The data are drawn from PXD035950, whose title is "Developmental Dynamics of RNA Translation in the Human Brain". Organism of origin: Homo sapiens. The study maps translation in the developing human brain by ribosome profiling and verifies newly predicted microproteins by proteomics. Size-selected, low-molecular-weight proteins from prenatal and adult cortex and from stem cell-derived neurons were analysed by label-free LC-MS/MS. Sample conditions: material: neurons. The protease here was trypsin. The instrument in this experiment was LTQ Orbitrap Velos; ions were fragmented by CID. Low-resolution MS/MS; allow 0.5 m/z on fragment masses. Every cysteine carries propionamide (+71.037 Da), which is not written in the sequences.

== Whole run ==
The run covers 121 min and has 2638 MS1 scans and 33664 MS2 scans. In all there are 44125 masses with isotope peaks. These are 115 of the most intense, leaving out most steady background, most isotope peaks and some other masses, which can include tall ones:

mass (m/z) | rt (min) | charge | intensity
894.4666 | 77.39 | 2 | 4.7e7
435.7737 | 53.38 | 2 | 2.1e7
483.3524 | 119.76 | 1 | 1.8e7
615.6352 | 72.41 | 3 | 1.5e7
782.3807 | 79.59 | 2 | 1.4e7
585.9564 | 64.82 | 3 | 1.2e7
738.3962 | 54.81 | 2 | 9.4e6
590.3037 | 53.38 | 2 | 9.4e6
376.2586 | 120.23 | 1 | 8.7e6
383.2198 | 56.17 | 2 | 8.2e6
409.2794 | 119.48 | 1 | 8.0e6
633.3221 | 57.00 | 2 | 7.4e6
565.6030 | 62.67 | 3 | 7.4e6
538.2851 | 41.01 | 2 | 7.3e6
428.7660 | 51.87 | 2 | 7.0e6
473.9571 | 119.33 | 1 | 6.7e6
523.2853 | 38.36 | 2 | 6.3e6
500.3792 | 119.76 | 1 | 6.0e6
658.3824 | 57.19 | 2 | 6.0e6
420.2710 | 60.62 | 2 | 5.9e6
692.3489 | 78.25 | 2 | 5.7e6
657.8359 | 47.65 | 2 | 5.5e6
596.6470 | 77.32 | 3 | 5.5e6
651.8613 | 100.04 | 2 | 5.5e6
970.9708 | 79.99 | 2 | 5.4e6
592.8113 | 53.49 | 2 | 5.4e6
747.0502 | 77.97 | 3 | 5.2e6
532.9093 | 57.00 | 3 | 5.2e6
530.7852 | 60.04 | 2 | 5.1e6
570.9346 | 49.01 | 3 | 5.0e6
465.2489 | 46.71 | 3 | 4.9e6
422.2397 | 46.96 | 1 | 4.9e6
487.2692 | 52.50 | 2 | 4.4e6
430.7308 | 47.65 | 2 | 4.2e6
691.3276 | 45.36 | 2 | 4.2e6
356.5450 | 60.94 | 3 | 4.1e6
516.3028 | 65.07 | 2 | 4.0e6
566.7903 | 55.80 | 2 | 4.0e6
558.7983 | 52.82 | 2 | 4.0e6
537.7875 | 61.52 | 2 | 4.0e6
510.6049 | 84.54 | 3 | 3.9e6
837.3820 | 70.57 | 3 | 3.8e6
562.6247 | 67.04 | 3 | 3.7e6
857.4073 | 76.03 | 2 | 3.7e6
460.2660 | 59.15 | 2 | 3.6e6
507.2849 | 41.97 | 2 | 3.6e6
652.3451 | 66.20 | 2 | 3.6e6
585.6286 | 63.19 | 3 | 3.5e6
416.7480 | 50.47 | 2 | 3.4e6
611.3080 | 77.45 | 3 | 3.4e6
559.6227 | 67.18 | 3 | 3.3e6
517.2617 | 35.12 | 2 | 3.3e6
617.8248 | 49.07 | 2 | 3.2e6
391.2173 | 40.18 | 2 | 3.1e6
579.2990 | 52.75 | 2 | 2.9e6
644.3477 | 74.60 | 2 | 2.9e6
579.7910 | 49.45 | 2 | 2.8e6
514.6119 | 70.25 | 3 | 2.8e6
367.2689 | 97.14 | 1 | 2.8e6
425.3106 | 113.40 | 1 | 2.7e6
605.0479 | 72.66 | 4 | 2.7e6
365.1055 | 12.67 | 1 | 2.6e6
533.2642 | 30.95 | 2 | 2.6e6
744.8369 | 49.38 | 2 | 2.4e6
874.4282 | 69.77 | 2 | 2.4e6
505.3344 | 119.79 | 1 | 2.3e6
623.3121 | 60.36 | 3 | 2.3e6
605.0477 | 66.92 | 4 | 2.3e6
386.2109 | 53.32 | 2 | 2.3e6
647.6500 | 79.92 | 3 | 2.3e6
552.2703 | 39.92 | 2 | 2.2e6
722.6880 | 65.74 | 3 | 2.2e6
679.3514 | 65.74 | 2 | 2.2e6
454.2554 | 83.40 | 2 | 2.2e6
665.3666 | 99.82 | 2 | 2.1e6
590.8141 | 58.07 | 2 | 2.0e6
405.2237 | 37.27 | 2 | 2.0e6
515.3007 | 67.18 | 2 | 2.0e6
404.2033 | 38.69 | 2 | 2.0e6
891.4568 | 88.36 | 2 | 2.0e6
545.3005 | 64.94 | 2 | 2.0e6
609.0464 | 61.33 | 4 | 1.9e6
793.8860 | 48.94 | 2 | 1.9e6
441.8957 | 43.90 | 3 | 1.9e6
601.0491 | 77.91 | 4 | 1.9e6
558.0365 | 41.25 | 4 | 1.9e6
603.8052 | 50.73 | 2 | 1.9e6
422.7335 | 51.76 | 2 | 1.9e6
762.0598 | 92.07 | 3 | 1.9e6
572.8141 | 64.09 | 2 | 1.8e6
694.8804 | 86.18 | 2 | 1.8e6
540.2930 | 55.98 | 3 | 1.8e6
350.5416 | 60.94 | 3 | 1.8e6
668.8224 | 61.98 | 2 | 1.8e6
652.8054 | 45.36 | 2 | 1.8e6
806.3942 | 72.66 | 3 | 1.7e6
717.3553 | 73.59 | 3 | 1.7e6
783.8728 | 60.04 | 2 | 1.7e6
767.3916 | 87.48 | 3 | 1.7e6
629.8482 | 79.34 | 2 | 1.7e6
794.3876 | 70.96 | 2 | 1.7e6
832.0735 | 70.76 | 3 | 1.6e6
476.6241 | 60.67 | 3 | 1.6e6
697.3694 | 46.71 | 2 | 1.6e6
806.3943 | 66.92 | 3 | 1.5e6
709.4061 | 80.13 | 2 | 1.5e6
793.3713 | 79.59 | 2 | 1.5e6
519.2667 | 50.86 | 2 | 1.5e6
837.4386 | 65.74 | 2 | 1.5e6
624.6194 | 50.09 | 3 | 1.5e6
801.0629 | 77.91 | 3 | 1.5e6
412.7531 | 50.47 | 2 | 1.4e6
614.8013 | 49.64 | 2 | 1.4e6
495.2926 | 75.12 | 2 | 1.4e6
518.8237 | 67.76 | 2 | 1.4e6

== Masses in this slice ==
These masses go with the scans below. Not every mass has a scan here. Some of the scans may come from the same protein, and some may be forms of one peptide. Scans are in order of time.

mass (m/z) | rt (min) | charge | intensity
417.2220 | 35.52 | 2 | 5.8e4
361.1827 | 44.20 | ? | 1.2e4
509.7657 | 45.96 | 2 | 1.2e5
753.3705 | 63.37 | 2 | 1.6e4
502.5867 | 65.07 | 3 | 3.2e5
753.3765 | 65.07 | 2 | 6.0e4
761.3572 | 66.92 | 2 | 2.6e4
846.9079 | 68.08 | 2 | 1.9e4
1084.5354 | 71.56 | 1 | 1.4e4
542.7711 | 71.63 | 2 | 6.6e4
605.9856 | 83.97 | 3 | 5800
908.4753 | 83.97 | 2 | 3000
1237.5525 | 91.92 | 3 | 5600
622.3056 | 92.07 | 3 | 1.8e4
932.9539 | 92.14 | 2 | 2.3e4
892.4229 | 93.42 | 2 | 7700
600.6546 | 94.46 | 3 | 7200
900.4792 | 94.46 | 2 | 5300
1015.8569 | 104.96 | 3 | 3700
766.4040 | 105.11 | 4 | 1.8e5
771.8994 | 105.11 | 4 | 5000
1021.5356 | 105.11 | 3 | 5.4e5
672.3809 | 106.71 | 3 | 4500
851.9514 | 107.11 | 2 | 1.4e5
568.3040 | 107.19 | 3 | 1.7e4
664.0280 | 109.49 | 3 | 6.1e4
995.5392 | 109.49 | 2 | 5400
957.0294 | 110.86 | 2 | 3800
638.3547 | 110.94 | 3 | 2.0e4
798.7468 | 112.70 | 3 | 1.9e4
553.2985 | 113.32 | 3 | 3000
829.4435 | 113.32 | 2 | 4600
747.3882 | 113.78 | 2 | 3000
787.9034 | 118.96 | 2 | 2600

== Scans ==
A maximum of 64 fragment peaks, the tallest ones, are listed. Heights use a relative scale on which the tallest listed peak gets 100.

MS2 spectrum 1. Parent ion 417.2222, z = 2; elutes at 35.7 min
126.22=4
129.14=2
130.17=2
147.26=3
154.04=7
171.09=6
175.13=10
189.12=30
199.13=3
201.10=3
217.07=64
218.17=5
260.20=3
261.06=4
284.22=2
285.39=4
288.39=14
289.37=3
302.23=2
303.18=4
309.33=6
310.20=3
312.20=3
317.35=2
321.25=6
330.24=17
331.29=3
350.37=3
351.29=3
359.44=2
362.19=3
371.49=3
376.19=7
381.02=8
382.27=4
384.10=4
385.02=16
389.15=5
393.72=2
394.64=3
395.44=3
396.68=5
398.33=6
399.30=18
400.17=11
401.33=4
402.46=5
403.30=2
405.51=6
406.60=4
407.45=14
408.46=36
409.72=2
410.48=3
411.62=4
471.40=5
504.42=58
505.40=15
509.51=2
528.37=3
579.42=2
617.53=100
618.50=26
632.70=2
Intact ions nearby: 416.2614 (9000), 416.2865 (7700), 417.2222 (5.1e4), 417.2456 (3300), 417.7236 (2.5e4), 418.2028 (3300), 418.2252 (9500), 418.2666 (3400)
Candidate: SEISELR - 60%
What each peak is: {"175.13": "y1", "189.12": "a2", "199.13": "b2-18", "217.07": "b2", "288.39": "y2", "302.23": "a3", "312.20": "b3-18", "330.24": "b3", "399.30": "b4-18 or y3-18", "408.46": "precursor-18^2", "504.42": "y4", "505.40": "y4 iso1", "528.37": "b5-18", "617.53": "y5", "618.50": "y5 iso1"}

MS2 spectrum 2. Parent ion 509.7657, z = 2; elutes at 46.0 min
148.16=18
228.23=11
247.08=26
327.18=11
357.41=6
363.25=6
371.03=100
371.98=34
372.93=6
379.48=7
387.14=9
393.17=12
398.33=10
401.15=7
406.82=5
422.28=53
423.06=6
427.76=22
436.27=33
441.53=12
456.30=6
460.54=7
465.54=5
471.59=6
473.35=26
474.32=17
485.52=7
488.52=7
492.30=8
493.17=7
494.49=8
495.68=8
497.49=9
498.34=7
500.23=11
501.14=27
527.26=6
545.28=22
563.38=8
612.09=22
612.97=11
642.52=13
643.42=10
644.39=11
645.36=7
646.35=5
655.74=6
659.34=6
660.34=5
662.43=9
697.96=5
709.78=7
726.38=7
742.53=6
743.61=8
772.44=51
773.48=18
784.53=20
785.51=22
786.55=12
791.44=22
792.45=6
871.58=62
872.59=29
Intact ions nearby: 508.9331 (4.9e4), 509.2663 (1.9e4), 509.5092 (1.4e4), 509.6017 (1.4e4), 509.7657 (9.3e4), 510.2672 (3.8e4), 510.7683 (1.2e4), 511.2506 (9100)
Candidate: VKEGMNIVE - 99%
What each peak is: {"148.16": "y1", "228.23": "b2", "247.08": "y2", "357.41": "b3", "436.27": "b8^2", "456.30": "y4-18", "474.32": "y4", "527.26": "b5-18", "545.28": "b5", "644.39": "y6-18", "659.34": "b6", "662.43": "y6", "772.44": "b7", "773.48": "b7 iso1", "791.44": "y7", "792.45": "y7 iso1", "871.58": "b8", "872.59": "b8 iso1"}

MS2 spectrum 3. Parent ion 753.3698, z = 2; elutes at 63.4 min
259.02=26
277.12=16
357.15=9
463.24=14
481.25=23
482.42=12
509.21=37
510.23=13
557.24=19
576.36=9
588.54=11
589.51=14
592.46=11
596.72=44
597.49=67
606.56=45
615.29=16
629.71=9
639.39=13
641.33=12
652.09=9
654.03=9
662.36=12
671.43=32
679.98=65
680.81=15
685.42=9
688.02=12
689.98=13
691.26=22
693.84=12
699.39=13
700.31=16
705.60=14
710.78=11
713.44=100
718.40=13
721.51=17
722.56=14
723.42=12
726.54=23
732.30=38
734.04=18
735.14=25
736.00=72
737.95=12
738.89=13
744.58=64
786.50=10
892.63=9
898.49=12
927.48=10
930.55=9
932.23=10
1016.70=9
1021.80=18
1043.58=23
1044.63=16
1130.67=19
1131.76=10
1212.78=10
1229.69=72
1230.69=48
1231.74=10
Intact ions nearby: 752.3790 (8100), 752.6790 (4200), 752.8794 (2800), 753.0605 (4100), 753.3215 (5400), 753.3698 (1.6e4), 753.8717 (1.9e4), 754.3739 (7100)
Candidate: KLDLDNSGSLSVEE - 99%
What each peak is: {"277.12": "y2", "357.15": "b3", "463.24": "y4", "576.36": "y5", "671.43": "a6", "679.98": "b13^2", "699.39": "b6", "744.58": "precursor-18^2", "786.50": "b7", "930.55": "b9", "1043.58": "b10", "1044.63": "b10 iso1", "1130.67": "b11", "1131.76": "b11 iso1", "1229.69": "b12", "1230.69": "b12 iso1"}

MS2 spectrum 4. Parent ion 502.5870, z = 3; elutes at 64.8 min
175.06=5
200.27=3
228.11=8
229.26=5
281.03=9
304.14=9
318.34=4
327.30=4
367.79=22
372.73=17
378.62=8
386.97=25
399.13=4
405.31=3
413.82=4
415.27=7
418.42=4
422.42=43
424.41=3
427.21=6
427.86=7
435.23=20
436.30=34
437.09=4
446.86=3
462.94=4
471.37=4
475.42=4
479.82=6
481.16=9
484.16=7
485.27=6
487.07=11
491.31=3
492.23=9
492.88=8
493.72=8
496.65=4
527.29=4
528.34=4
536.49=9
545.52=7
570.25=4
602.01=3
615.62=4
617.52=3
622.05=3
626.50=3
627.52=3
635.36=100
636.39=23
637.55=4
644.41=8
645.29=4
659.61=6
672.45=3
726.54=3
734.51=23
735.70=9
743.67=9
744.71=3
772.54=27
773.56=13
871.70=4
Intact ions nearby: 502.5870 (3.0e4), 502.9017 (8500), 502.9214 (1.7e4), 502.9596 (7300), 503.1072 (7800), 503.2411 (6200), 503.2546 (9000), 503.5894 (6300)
Against scan 2, the neutral mass is about 487.22 Da heavier. The peaks in common include scan 2's b2, b7 and b8^2. Moved by the same mass: that scan's y1 to 635.36 (y5 here), y2 to 734.51 (y6 here).
Candidate: VKEGMNIVEAMER - 99%
What each peak is: {"175.06": "y1", "200.27": "a2", "228.11": "b2", "304.14": "y2", "367.79": "y6^2", "386.97": "b7^2", "424.41": "y7^2", "435.23": "y3", "436.30": "b8^2", "481.16": "y8^2", "536.49": "b10^2", "602.01": "b11^2", "635.36": "y5", "636.39": "y5 iso1", "734.51": "y6", "735.70": "y6 iso1", "772.54": "b7", "773.56": "b7 iso1"}

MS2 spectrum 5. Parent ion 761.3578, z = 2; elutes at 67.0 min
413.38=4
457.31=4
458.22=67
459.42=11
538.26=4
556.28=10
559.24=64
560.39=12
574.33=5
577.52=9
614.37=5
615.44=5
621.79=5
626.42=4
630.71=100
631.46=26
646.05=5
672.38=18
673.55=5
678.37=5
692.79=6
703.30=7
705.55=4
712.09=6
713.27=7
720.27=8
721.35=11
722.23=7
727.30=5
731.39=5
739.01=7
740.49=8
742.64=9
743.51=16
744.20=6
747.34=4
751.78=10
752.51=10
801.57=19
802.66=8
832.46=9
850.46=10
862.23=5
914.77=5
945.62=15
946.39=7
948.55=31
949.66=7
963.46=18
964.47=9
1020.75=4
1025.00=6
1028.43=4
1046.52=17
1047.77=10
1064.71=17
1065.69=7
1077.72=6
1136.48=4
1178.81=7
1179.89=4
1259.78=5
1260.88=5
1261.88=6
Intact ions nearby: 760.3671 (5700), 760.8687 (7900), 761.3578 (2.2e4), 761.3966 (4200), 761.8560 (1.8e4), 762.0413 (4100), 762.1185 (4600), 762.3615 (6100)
Candidate: EDVTEFEITPEGR - 99%
What each peak is: {"458.22": "y4", "556.28": "b5-18", "559.24": "y5", "560.39": "y5 iso1", "574.33": "b5", "630.71": "y11-18^2", "672.38": "y6", "673.55": "y6 iso1", "703.30": "b6-18", "721.35": "b6", "722.23": "b6 iso1", "752.51": "precursor-18^2", "801.57": "y7", "802.66": "y7 iso1", "832.46": "b7-18", "850.46": "b7", "945.62": "b8-18", "948.55": "y8", "949.66": "y8 iso1", "963.46": "b8", "964.47": "b8 iso1", "1046.52": "b9-18", "1064.71": "b9", "1065.69": "b9 iso1", "1259.78": "y11-18", "1260.88": "y11-18 iso1"}

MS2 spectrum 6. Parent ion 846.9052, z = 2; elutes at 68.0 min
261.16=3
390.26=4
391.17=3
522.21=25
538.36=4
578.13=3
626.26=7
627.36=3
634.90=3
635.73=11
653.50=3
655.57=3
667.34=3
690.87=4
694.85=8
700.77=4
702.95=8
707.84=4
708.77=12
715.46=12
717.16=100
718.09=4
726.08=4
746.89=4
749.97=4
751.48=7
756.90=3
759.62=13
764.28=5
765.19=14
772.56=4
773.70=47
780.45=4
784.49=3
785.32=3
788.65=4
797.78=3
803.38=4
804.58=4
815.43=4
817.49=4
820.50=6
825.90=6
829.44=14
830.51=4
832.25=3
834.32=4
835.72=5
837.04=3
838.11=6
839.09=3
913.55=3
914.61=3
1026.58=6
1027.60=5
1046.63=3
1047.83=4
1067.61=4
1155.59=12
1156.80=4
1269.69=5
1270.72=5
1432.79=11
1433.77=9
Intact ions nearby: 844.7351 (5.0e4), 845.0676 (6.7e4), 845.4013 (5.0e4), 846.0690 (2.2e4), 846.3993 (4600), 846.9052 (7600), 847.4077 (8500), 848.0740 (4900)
Candidate: RLQEQEELENYIE - 99%
What each peak is: {"261.16": "y2", "538.36": "y4", "635.73": "b10^2", "655.57": "b5", "667.34": "y5", "717.16": "b11^2", "773.70": "b12^2", "780.45": "y6", "784.49": "b6", "838.11": "precursor-18^2", "913.55": "b7", "1026.58": "b8", "1155.59": "b9", "1269.69": "b10", "1432.79": "b11", "1433.77": "b11 iso1"}

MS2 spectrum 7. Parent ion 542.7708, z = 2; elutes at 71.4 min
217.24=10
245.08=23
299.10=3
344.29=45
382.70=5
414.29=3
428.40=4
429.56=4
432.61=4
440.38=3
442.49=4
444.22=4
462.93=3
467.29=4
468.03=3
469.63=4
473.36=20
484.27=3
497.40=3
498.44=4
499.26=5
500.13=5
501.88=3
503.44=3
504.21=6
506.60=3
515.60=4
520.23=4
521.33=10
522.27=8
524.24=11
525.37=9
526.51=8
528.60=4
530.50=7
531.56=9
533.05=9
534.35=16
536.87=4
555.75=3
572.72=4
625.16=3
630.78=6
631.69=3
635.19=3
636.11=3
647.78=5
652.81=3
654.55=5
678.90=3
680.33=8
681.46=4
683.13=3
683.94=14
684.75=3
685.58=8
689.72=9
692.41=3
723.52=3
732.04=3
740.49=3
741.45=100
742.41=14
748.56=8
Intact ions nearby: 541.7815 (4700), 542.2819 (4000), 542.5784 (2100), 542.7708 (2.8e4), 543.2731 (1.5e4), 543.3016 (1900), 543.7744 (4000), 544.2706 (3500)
Candidate: MLVPGGEGPEV - 95%
What each peak is: {"217.24": "a2", "245.08": "b2", "344.29": "y3 or b3", "498.44": "b5", "741.45": "y8", "742.41": "y8 iso1"}

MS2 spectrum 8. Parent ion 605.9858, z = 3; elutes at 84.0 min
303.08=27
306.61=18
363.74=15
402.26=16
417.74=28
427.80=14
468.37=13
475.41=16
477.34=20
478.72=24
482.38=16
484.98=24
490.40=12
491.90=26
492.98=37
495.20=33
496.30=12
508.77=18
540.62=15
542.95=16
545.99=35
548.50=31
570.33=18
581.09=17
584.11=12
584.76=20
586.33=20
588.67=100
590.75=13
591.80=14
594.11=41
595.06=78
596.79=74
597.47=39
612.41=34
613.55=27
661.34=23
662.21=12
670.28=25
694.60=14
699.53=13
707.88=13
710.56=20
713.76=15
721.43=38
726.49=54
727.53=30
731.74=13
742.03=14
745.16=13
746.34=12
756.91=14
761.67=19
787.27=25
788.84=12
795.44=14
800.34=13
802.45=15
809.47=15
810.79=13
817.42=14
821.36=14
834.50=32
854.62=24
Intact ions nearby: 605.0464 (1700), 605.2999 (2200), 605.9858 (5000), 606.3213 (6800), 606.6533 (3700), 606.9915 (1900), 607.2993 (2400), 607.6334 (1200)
Candidate: FM[Oxidation]SLPELQQNPLVQR - 99%
What each peak is: {"303.08": "y2", "402.26": "y3", "417.74": "b7^2", "427.80": "y7^2", "491.90": "y8^2", "495.20": "b4", "496.30": "b4 iso1", "545.99": "b9^2", "548.50": "y9^2", "594.11": "b10-18^2", "612.41": "y5", "661.34": "y11^2", "707.88": "b12^2", "721.43": "b6", "726.49": "y6", "727.53": "y6 iso1", "761.67": "y13^2", "834.50": "b7", "854.62": "y7"}

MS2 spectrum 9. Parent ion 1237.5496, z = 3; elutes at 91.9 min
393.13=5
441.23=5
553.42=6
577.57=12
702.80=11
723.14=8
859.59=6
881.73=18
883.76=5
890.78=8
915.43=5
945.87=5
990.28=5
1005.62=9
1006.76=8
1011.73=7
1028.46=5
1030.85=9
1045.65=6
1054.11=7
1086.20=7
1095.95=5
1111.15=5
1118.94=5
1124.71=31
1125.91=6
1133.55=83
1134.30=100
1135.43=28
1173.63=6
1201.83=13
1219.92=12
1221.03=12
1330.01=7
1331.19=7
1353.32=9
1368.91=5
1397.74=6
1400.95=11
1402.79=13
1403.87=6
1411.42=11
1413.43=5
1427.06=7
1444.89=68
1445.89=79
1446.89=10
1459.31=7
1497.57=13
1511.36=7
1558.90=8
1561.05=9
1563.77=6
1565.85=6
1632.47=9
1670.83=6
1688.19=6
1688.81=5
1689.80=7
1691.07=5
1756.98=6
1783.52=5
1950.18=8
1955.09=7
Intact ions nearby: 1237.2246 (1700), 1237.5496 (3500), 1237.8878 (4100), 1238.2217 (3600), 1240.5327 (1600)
Candidate: RKEAEGTEEGGEEEDDEEMDPQTIDSLIELSTK via the M+1 peak - 45% / RKEAEGTEEGGEEEDDEEMDPQ[Deamidated]TIDSLIELSTK - 35%
A deamidated peptide is hard to tell from a heavier isotope of the unmodified one.
What each peak is, taking the likeliest candidate: {"577.57": "y5", "723.14": "y13^2", "881.73": "b16^2", "890.78": "y8", "1005.62": "y9", "1030.85": "b9", "1118.94": "y10", "1124.71": "b20-18^2", "1133.55": "b20^2", "1201.83": "y11-18", "1219.92": "y11", "1330.01": "y12-18", "1331.19": "y12-18 iso1", "1353.32": "b24^2", "1402.79": "b13", "1403.87": "b13 iso1", "1427.06": "y13-18", "1444.89": "y13", "1691.07": "y15"}

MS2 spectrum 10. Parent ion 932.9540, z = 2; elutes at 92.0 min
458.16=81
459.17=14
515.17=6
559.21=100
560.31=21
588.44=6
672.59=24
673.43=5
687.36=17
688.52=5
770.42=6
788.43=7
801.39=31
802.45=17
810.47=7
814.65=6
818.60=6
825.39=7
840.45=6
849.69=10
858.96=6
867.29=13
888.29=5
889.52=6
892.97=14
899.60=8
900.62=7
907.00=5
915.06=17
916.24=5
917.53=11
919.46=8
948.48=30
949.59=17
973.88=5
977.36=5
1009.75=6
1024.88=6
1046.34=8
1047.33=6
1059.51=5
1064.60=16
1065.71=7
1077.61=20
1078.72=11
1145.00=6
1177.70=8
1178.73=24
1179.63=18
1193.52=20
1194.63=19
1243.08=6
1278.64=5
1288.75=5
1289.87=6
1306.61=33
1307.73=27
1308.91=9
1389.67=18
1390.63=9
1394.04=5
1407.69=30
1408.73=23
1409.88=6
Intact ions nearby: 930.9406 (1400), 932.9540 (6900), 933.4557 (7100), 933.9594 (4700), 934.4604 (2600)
Against scan 5, the neutral mass is about 343.19 Da heavier. Shared peaks include scan 5's y4, y5, y6, y7 and y8. Moved by the same mass: that scan's b5 to 917.53 (b8 here), b6 to 1064.60 (b9 here), b7 to 1193.52 (b10 here), b8 to 1306.61 (b11 here), b9 to 1407.69 (b12 here).
Candidate: MVLEDVTEFEITPEGR - 99%
What each peak is: {"458.16": "y4", "459.17": "y4 iso1", "559.21": "y5", "588.44": "b5", "672.59": "y6", "673.43": "y6 iso1", "687.36": "b6", "688.52": "b6 iso1", "770.42": "b7-18", "788.43": "b7", "801.39": "y7", "802.45": "y7 iso1", "889.52": "a8", "899.60": "b8-18", "917.53": "b8", "948.48": "y8", "949.59": "y8 iso1", "1059.51": "y9-18", "1064.60": "b9", "1065.71": "b9 iso1", "1077.61": "y9", "1078.72": "y9 iso1", "1178.73": "y10", "1179.63": "y10 iso1", "1193.52": "b10", "1194.63": "b10 iso1", "1278.64": "a11", "1288.75": "b11-18", "1306.61": "b11", "1307.73": "b11 iso1", "1389.67": "b12-18", "1390.63": "b12-18 iso1", "1407.69": "b12", "1408.73": "b12 iso1"}

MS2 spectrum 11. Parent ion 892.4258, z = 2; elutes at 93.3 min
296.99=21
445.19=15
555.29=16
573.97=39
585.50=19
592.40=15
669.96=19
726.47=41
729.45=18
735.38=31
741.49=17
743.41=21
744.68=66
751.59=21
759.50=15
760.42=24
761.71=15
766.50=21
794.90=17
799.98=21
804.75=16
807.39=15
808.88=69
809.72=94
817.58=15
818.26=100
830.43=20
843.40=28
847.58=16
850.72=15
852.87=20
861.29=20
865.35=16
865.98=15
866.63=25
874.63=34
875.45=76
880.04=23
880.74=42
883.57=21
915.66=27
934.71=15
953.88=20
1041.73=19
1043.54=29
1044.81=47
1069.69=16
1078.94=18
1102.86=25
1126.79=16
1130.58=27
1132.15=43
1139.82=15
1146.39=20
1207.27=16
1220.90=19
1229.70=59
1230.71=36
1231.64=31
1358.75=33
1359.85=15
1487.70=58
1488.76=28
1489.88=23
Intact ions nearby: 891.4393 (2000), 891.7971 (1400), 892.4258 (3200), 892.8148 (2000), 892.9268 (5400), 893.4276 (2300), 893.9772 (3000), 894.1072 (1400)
Relative to scan 3, this peptide measures about 278.11 Da heavier. Shared peaks include scan 3's b10, b11 and b12. Moved by the same mass: scan 3's y2 to 555.29 (y4 here).
Candidate: KLDLDNSGSLSVEEFM - 99%
What each peak is: {"296.99": "y2", "555.29": "y4", "843.40": "b8", "883.57": "precursor-18^2", "1043.54": "b10", "1130.58": "b11", "1229.70": "b12", "1230.71": "b12 iso1", "1358.75": "b13", "1359.85": "b13 iso1", "1487.70": "b14", "1488.76": "b14 iso1"}

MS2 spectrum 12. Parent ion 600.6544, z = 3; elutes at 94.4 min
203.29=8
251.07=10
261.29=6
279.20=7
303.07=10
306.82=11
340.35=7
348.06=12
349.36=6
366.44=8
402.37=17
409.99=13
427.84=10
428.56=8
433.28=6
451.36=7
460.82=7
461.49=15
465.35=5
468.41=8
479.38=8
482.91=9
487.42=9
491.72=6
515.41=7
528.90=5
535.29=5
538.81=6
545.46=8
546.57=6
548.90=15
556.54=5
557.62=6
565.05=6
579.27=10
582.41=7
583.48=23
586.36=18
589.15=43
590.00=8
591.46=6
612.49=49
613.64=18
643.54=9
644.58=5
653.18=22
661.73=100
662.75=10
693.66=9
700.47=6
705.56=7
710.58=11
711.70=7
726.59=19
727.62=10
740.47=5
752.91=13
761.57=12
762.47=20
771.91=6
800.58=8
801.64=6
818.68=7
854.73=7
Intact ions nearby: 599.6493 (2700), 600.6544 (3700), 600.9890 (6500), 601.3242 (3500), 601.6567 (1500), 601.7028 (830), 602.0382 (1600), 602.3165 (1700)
Against scan 8, this peptide measures about 15.99 Da lighter. Recurring here: that scan's y2, y3, y5, y6, y7^2, y11^2 and y13^2. Moved by the same mass, divided by the ion's charge: that scan's b4 to 479.38, b6 to 705.56, b7^2 to 409.99.
Candidate: FMSLPELQQNPLVQR - 99%
What each peak is: {"251.07": "a2", "261.29": "b2-18", "279.20": "b2", "303.07": "y2", "306.82": "y5^2", "402.37": "y3", "409.99": "b7^2", "427.84": "y7^2", "479.38": "b4", "515.41": "y4", "612.49": "y5", "613.64": "y5 iso1", "643.54": "b11^2", "661.73": "y11^2", "705.56": "b6", "726.59": "y6", "727.62": "y6 iso1", "761.57": "y13^2"}

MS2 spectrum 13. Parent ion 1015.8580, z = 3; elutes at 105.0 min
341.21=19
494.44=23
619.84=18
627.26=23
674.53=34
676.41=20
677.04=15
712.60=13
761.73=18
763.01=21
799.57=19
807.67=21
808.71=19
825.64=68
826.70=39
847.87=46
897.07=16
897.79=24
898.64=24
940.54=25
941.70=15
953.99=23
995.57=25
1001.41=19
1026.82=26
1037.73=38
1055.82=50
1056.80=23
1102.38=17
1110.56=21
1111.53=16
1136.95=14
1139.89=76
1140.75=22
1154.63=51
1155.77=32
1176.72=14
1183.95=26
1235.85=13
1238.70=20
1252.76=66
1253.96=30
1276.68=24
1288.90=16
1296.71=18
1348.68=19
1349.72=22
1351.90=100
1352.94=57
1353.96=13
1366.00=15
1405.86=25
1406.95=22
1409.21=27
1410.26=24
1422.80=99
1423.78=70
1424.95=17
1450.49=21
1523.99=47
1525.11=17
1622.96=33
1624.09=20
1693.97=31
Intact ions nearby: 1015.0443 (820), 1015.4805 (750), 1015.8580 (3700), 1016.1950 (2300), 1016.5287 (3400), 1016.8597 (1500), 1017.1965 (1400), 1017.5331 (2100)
Candidate: NIILEEGKEILVGDVGQ[Ammonia-loss]TVDDPYATFVK - 65%
What each peak is: {"341.21": "b3", "494.44": "y4", "627.26": "b11^2", "676.41": "b12^2", "712.60": "b6", "825.64": "y7", "826.70": "y7 iso1", "847.87": "y16^2", "897.79": "y17^2 or b8", "940.54": "y8", "941.70": "y8 iso1", "953.99": "y18^2", "1026.82": "b9", "1055.82": "y9", "1056.80": "y9 iso1", "1102.38": "b21-18^2", "1154.63": "y10", "1155.77": "y10 iso1", "1235.85": "b11-17", "1238.70": "y11-17", "1252.76": "b11", "1253.96": "b11 iso1", "1276.68": "b24^2", "1296.71": "y24^2", "1348.68": "y12-18", "1349.72": "y12-17", "1351.90": "b12", "1352.94": "b12 iso1", "1405.86": "y13-18", "1406.95": "y13-18 iso1", "1450.49": "b27^2", "1523.99": "b14", "1525.11": "b14 iso1", "1622.96": "b15", "1624.09": "b15 iso1"}

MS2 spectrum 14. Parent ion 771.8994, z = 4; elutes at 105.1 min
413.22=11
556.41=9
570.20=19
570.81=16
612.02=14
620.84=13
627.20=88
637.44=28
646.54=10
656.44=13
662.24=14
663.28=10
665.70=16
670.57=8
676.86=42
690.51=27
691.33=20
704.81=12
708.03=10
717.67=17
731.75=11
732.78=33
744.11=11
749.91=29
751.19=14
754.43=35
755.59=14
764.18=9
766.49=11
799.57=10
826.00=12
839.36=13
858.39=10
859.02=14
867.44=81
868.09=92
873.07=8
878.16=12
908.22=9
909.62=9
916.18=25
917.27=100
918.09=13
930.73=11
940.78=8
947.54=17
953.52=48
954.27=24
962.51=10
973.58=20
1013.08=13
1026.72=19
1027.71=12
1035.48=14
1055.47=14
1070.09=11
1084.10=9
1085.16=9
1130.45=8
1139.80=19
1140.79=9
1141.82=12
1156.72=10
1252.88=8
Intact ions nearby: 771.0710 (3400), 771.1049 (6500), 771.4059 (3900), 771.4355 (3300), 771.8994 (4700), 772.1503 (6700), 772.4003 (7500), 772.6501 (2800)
Candidate: NIILEEGKEILVGDVGQTVDDPYATFVK plus a sodium ion in place of a proton (+21.982 Da), site not determined - 40%
What each peak is: {"627.20": "b11^2", "676.86": "b12^2", "867.44": "y16^2", "917.27": "y17^2", "953.52": "y26^3", "962.51": "y8", "973.58": "y18^2", "1026.72": "b9", "1027.71": "b9 iso1", "1139.80": "b10", "1140.79": "b10 iso1"}

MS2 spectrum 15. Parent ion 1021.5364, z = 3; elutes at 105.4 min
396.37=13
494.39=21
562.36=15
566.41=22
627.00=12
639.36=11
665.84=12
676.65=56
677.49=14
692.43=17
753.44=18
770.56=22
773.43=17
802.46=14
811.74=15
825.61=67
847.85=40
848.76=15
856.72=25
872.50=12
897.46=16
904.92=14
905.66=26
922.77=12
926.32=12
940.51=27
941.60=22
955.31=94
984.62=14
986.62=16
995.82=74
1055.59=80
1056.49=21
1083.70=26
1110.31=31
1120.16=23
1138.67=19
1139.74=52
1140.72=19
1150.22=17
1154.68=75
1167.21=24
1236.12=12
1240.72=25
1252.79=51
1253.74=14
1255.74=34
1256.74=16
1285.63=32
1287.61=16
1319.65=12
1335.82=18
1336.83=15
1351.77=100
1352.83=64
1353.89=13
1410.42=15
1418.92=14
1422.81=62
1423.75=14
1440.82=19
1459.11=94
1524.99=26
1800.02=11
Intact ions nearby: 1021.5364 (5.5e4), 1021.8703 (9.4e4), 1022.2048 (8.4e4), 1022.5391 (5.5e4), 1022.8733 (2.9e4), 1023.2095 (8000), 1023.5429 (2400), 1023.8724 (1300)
Candidate: NIILEEGKEILVGDVGQTVDDPYATFVK - 99%
What each peak is: {"494.39": "y4", "566.41": "b5-17", "627.00": "b11^2", "676.65": "b12^2", "692.43": "y12^2", "770.56": "y14^2", "825.61": "y7", "856.72": "y16^2", "904.92": "b17^2", "940.51": "y8", "955.31": "b18^2", "995.82": "b19-18^2", "1055.59": "y9", "1056.49": "y9 iso1", "1083.70": "y20^2", "1138.67": "y21-18^2", "1139.74": "b10", "1140.72": "b10 iso1", "1154.68": "y10", "1167.21": "y22-18^2", "1240.72": "y23^2 or b23-18^2", "1252.79": "b11", "1253.74": "b11 iso1", "1255.74": "y11", "1256.74": "y11 iso1", "1285.63": "b24^2", "1335.82": "b25^2", "1351.77": "b12", "1352.83": "b12 iso1", "1422.81": "y13-18", "1440.82": "y13", "1459.11": "b27^2"}

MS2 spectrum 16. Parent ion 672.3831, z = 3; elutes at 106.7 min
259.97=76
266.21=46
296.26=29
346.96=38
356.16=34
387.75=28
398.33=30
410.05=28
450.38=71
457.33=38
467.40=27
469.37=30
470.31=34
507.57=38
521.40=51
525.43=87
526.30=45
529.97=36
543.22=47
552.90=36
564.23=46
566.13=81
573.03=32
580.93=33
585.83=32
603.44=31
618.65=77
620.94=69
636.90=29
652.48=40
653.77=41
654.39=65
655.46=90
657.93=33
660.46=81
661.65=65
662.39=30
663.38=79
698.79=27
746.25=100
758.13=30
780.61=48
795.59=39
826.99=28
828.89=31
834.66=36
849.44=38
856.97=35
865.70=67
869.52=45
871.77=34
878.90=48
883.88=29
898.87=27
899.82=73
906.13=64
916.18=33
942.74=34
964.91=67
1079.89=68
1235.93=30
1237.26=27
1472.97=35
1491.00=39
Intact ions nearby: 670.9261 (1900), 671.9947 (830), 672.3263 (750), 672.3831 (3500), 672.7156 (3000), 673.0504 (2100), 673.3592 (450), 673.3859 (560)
Candidate: ALAAVLLQALDRPASPPAPSG - 65%
What each peak is: {"398.33": "a5", "525.43": "y6", "618.65": "y13^2 or b12^2", "652.48": "b7", "746.25": "b15^2", "780.61": "y9 or b8", "795.59": "y16^2", "878.90": "b18^2", "916.18": "y19^2", "964.91": "b10", "1079.89": "b11", "1235.93": "b12 or y13", "1491.00": "b15"}

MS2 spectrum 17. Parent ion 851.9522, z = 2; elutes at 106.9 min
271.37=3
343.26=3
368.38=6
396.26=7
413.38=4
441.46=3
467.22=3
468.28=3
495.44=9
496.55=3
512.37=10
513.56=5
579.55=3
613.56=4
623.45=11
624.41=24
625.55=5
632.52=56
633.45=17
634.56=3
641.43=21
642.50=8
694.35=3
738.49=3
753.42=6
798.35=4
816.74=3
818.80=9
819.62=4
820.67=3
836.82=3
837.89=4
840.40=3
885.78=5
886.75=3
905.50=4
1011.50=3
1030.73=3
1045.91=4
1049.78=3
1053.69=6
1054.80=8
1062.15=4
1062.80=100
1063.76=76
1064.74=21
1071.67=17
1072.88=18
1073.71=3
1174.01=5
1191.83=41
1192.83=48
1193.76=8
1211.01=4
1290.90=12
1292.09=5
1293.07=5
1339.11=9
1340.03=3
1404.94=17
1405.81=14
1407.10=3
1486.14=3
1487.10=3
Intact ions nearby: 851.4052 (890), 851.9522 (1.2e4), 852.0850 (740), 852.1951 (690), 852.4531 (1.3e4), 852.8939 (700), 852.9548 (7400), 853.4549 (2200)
Candidate: AAGVNVEPFWPGLFAK - 99%
What each peak is: {"271.37": "a4", "396.26": "b5-17", "413.38": "b5", "495.44": "b6-17", "496.55": "b6-17 iso1", "512.37": "b6", "513.56": "b6 iso1", "613.56": "a7", "623.45": "b7-18", "624.41": "b7-17", "625.55": "b7-17 iso1", "632.52": "y6", "633.45": "y6 iso1", "641.43": "b7", "642.50": "b7 iso1", "738.49": "b8", "816.74": "y15^2", "818.80": "y7", "819.62": "y7 iso1", "885.78": "b9", "886.75": "b9 iso1", "1053.69": "b10-18", "1054.80": "b10-17", "1062.80": "y9", "1063.76": "y9 iso1", "1071.67": "b10", "1191.83": "y10", "1290.90": "y11", "1292.09": "y11 iso1", "1404.94": "y12", "1405.81": "y12 iso1"}

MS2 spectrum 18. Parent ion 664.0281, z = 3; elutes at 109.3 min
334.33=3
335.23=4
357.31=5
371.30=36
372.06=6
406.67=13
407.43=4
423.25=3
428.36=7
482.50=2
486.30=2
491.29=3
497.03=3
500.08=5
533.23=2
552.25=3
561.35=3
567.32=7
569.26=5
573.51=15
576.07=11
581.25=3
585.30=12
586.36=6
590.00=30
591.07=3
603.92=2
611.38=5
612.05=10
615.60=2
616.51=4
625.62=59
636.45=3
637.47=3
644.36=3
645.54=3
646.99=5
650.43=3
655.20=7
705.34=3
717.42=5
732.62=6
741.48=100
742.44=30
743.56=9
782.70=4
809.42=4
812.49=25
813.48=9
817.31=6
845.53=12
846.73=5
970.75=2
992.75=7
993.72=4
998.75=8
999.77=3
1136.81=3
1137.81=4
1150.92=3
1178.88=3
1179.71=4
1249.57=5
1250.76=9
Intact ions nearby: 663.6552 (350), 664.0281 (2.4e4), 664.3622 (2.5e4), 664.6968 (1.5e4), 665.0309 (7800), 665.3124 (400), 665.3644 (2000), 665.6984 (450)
Candidate: KEDLVFIFWAPESAPLK - 99%
What each peak is: {"357.31": "y3", "371.30": "y7^2", "406.67": "y8^2", "428.36": "y4", "486.30": "b4", "497.03": "b8^2", "573.51": "y10^2", "585.30": "b5", "586.36": "b5 iso1", "590.00": "b9^2", "625.62": "b10^2", "644.36": "y6", "732.62": "b6", "741.48": "y7", "742.44": "y7 iso1", "812.49": "y8", "813.48": "y8 iso1", "845.53": "b7", "846.73": "b7 iso1", "992.75": "b8", "993.72": "b8 iso1", "998.75": "y9", "999.77": "y9 iso1", "1178.88": "b9"}

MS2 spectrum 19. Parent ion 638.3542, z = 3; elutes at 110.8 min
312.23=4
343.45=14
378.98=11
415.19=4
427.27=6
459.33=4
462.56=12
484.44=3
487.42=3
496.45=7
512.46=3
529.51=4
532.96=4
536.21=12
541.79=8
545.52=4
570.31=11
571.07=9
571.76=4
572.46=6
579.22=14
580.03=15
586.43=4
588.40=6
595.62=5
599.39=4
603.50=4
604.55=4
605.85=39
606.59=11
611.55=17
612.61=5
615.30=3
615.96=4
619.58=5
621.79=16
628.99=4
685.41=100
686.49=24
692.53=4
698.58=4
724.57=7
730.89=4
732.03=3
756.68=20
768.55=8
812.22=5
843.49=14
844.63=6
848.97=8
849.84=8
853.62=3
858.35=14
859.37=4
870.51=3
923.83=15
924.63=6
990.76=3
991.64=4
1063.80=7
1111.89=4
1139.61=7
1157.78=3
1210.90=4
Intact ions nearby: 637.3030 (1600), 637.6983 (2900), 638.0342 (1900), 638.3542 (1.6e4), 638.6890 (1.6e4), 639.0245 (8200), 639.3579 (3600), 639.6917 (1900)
Candidate: VVLAEVIQAFSAPENAVR - 99%
What each peak is: {"312.23": "b3", "343.45": "y6^2", "378.98": "y7^2", "459.33": "y4", "462.56": "b9^2", "512.46": "b5", "536.21": "b10^2", "570.31": "y5-18 or b11-18^2", "579.22": "b11^2", "588.40": "y5", "595.62": "y11^2", "605.85": "b12-18^2", "611.55": "b6", "612.61": "b6 iso1", "685.41": "y6", "686.49": "y6 iso1", "724.57": "b7", "756.68": "y7", "843.49": "y8", "844.63": "y8 iso1", "858.35": "y16^2", "923.83": "b9", "924.63": "b9 iso1", "990.76": "y9", "1157.78": "b11"}

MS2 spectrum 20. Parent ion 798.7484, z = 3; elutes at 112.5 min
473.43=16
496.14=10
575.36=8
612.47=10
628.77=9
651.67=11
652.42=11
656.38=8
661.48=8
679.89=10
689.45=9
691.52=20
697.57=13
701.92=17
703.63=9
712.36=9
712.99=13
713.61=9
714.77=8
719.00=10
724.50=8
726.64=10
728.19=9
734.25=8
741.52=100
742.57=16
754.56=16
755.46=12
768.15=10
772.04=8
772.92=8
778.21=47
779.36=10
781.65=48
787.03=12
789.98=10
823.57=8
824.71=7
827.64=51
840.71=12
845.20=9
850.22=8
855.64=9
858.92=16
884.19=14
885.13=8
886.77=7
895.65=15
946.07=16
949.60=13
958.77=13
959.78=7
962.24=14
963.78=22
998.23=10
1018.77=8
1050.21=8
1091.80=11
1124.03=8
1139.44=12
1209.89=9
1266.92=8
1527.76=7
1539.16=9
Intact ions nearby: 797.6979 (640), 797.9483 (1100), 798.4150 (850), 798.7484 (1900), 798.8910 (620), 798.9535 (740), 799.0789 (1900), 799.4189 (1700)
Candidate: LDQILLN[Deamidated]GNNITMLVPGGEGPEV - 15% / LDQ[Deamidated]ILLNGNNITMLVPGGEGPEV - 10% / LDQILLNGNN[Deamidated]ITMLVPGGEGPEV - 5%
Positional isomers that this scan does not fully resolve.
What each peak is, taking the likeliest candidate: {"712.36": "b13-18^2", "741.52": "y8", "742.57": "y8 iso1", "778.21": "b14^2", "827.64": "b15^2", "895.65": "b17-18^2", "1139.44": "b22^2"}

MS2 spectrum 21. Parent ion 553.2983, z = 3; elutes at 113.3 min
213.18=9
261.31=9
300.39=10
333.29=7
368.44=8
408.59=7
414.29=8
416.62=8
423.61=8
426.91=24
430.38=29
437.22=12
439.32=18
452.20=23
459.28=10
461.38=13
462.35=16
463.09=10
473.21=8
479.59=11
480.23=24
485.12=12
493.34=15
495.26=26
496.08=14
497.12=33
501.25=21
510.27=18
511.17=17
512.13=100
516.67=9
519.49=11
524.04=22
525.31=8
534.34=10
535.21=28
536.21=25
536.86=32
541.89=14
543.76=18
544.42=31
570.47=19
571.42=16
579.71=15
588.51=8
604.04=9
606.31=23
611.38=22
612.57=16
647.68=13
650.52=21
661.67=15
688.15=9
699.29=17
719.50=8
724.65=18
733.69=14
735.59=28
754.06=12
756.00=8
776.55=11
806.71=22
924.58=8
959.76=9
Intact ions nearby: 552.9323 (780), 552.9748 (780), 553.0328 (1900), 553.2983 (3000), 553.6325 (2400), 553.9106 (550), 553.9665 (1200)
Against scan 19, this peptide measures about 255.17 Da lighter. The peaks in common include scan 19's b7, b9^2 and b11^2. Moved by the same mass: that scan's y5 to 333.29 (y3 here), y6 to 430.38 (y4 here), y7 to 501.25 (y5 here), y8 to 588.51 (y6 here), y9 to 735.59 (y7 here).
Candidate: VVLAEVIQAFSAPENA - 99%
What each peak is: {"333.29": "y3", "426.91": "b8^2", "430.38": "y4", "462.35": "b9^2", "501.25": "y5", "570.47": "y6-18 or b11-18^2", "579.71": "b11^2", "588.51": "y6", "724.65": "b7", "735.59": "y7", "806.71": "y8"}

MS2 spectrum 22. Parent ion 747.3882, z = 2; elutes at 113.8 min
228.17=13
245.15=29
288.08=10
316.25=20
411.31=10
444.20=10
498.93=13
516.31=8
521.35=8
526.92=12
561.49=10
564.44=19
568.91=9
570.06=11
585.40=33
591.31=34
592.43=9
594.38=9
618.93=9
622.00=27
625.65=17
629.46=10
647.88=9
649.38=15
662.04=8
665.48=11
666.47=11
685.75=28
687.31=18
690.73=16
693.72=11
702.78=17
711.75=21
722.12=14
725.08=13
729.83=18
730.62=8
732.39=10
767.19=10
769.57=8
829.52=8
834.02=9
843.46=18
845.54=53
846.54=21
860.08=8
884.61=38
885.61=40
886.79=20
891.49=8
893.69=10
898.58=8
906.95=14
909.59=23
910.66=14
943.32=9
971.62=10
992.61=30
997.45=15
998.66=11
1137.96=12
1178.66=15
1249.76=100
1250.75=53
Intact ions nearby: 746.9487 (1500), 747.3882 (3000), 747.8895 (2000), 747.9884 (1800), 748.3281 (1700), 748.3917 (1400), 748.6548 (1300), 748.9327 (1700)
Against scan 18, the neutral mass is about 496.30 Da lighter. Shared peaks include that scan's b5, b6, b7, b8 and b9. Moved by the same mass: that scan's y7 to 245.15 (y2 here), y8 to 316.25 (y3 here).
Candidate: KEDLVFIFWAPE - 99%
What each peak is: {"245.15": "y2", "316.25": "y3", "585.40": "b5", "649.38": "y5", "732.39": "b6", "845.54": "b7", "846.54": "b7 iso1", "891.49": "y7-18", "909.59": "y7", "910.66": "y7 iso1", "992.61": "b8", "1178.66": "b9", "1249.76": "b10", "1250.75": "b10 iso1"}

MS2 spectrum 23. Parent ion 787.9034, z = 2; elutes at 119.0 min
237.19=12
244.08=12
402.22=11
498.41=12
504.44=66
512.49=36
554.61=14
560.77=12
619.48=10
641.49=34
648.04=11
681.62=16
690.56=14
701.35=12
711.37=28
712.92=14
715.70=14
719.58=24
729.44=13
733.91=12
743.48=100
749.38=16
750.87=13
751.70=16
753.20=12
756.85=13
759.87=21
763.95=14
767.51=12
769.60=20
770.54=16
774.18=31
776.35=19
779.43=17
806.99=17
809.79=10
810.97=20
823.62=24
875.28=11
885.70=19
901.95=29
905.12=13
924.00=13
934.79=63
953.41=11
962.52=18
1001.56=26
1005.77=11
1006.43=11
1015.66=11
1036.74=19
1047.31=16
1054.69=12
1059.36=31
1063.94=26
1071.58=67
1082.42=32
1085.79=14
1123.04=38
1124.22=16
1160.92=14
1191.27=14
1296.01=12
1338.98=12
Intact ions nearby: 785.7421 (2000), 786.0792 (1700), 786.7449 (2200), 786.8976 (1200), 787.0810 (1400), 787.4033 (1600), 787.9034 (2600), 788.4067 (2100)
Compared with scan 17, this peptide measures about 128.10 Da lighter. Recurring here: that scan's b6, b7, b9 and b10. Moved by the same mass: scan 17's y6 to 504.44 (y5 here), y7 to 690.56 (y6 here), y9 to 934.79 (y8 here), y10 to 1063.94 (y9 here).
Candidate: AAGVNVEPFWPGLFA - 70%
What each peak is: {"237.19": "y2", "504.44": "y5", "512.49": "b6", "641.49": "b7", "690.56": "y6", "885.70": "b9", "934.79": "y8", "1054.69": "b10-17", "1063.94": "y9", "1071.58": "b10", "1338.98": "b13"}

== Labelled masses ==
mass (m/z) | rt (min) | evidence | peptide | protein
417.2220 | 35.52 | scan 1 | SEISELR (uncertain) | -
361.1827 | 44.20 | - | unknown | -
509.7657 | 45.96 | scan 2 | VKEGMNIVE | PPIA
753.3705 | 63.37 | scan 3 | KLDLDNSGSLSVEE | PPP3R1
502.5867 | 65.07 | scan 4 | VKEGMNIVEAMER | PPIA
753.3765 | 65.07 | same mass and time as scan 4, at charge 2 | VKEGMNIVEAMER | PPIA
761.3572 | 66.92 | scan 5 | EDVTEFEITPEGR | LSM5
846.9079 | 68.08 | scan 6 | RLQEQEELENYIE | VGF
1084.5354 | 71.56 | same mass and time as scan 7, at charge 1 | MLVPGGEGPEV | LSM5
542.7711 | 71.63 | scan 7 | MLVPGGEGPEV | LSM5
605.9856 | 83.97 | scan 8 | FM[Oxidation]SLPELQQNPLVQR | PPP3R1
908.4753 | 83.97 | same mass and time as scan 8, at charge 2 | FM[Oxidation]SLPELQQNPLVQR | PPP3R1
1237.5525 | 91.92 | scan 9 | RKEAEGTEEGGEEEDDEEMDPQTIDSLIELSTK via the M+1 peak (uncertain) | VGF
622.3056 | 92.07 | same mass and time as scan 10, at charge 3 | MVLEDVTEFEITPEGR | LSM5
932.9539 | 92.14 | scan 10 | MVLEDVTEFEITPEGR | LSM5
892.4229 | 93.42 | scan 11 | KLDLDNSGSLSVEEFM | PPP3R1
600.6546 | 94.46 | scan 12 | FMSLPELQQNPLVQR | PPP3R1
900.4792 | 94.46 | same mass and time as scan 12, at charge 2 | FMSLPELQQNPLVQR | PPP3R1
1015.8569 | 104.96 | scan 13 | NIILEEGKEILVGDVGQ[Ammonia-loss]TVDDPYATFVK (uncertain) | CFL1, if the peptide is right
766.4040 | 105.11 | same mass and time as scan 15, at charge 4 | NIILEEGKEILVGDVGQTVDDPYATFVK | CFL1
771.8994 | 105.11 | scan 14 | NIILEEGKEILVGDVGQTVDDPYATFVK + a sodium ion in place of a proton (+21.982 Da) (site open) (only a guess) | CFL1, if the peptide is right
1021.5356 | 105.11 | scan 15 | NIILEEGKEILVGDVGQTVDDPYATFVK | CFL1
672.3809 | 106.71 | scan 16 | ALAAVLLQALDRPASPPAPSG (uncertain) | VGF, if the peptide is right
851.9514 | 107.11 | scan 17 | AAGVNVEPFWPGLFAK | RPLP1
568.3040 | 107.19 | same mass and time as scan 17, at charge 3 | AAGVNVEPFWPGLFAK | RPLP1
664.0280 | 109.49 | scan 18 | KEDLVFIFWAPESAPLK | CFL1 (or a close relative)
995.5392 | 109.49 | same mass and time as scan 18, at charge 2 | KEDLVFIFWAPESAPLK | CFL1 (or a close relative)
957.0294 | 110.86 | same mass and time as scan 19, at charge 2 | VVLAEVIQAFSAPENAVR | C12orf57
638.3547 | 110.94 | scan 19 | VVLAEVIQAFSAPENAVR | C12orf57
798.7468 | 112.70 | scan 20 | LDQILLN[Deamidated]GNNITMLVPGGEGPEV (only a guess) | LSM5, if the peptide is right
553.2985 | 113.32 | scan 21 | VVLAEVIQAFSAPENA | C12orf57
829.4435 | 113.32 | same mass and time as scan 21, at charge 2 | VVLAEVIQAFSAPENA | C12orf57
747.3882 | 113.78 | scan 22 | KEDLVFIFWAPE | CFL1 (or a close relative)
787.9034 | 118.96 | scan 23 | AAGVNVEPFWPGLFA (uncertain) | RPLP1, if the peptide is right

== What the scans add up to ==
- Scans 2 and 4: 2 peptides of Peptidyl-prolyl cis-trans isomerase A (PPIA, P62937). These scans cover residues 132-144 of its 165 residues.
- Scans 3, 8, 11 and 12: 3 peptides of Calcineurin subunit B type 1 (PPP3R1, P63098). These scans cover residues 29-57 of its 170 residues.
- Scans 5, 7 and 10: 3 peptides of U6 snRNA-associated Sm-like protein LSm5 (LSM5, Q9Y4Y9). These scans cover residues 49-64 and 81-91 of its 91 residues. Scan 20 may belong here too.
- Scans 6 and 9: 2 peptides of Neurosecretory protein VGF (VGF, O15240). These scans cover residues 429-461 and 596-608 of its 615 residues. Scan 16 may belong here too.
- Scans 15, 18 and 22: 3 peptides of Cofilin-1 (CFL1, P23528). These scans cover residues 46-73 and 96-112 of its 166 residues. 2 of the peptides could also come from a close relative. Scans 13 and 14 may belong here too.
- Scans 19 and 21: 2 peptides of Protein C10 (C12orf57, Q99622). These scans cover residues 18-35 of its 126 residues.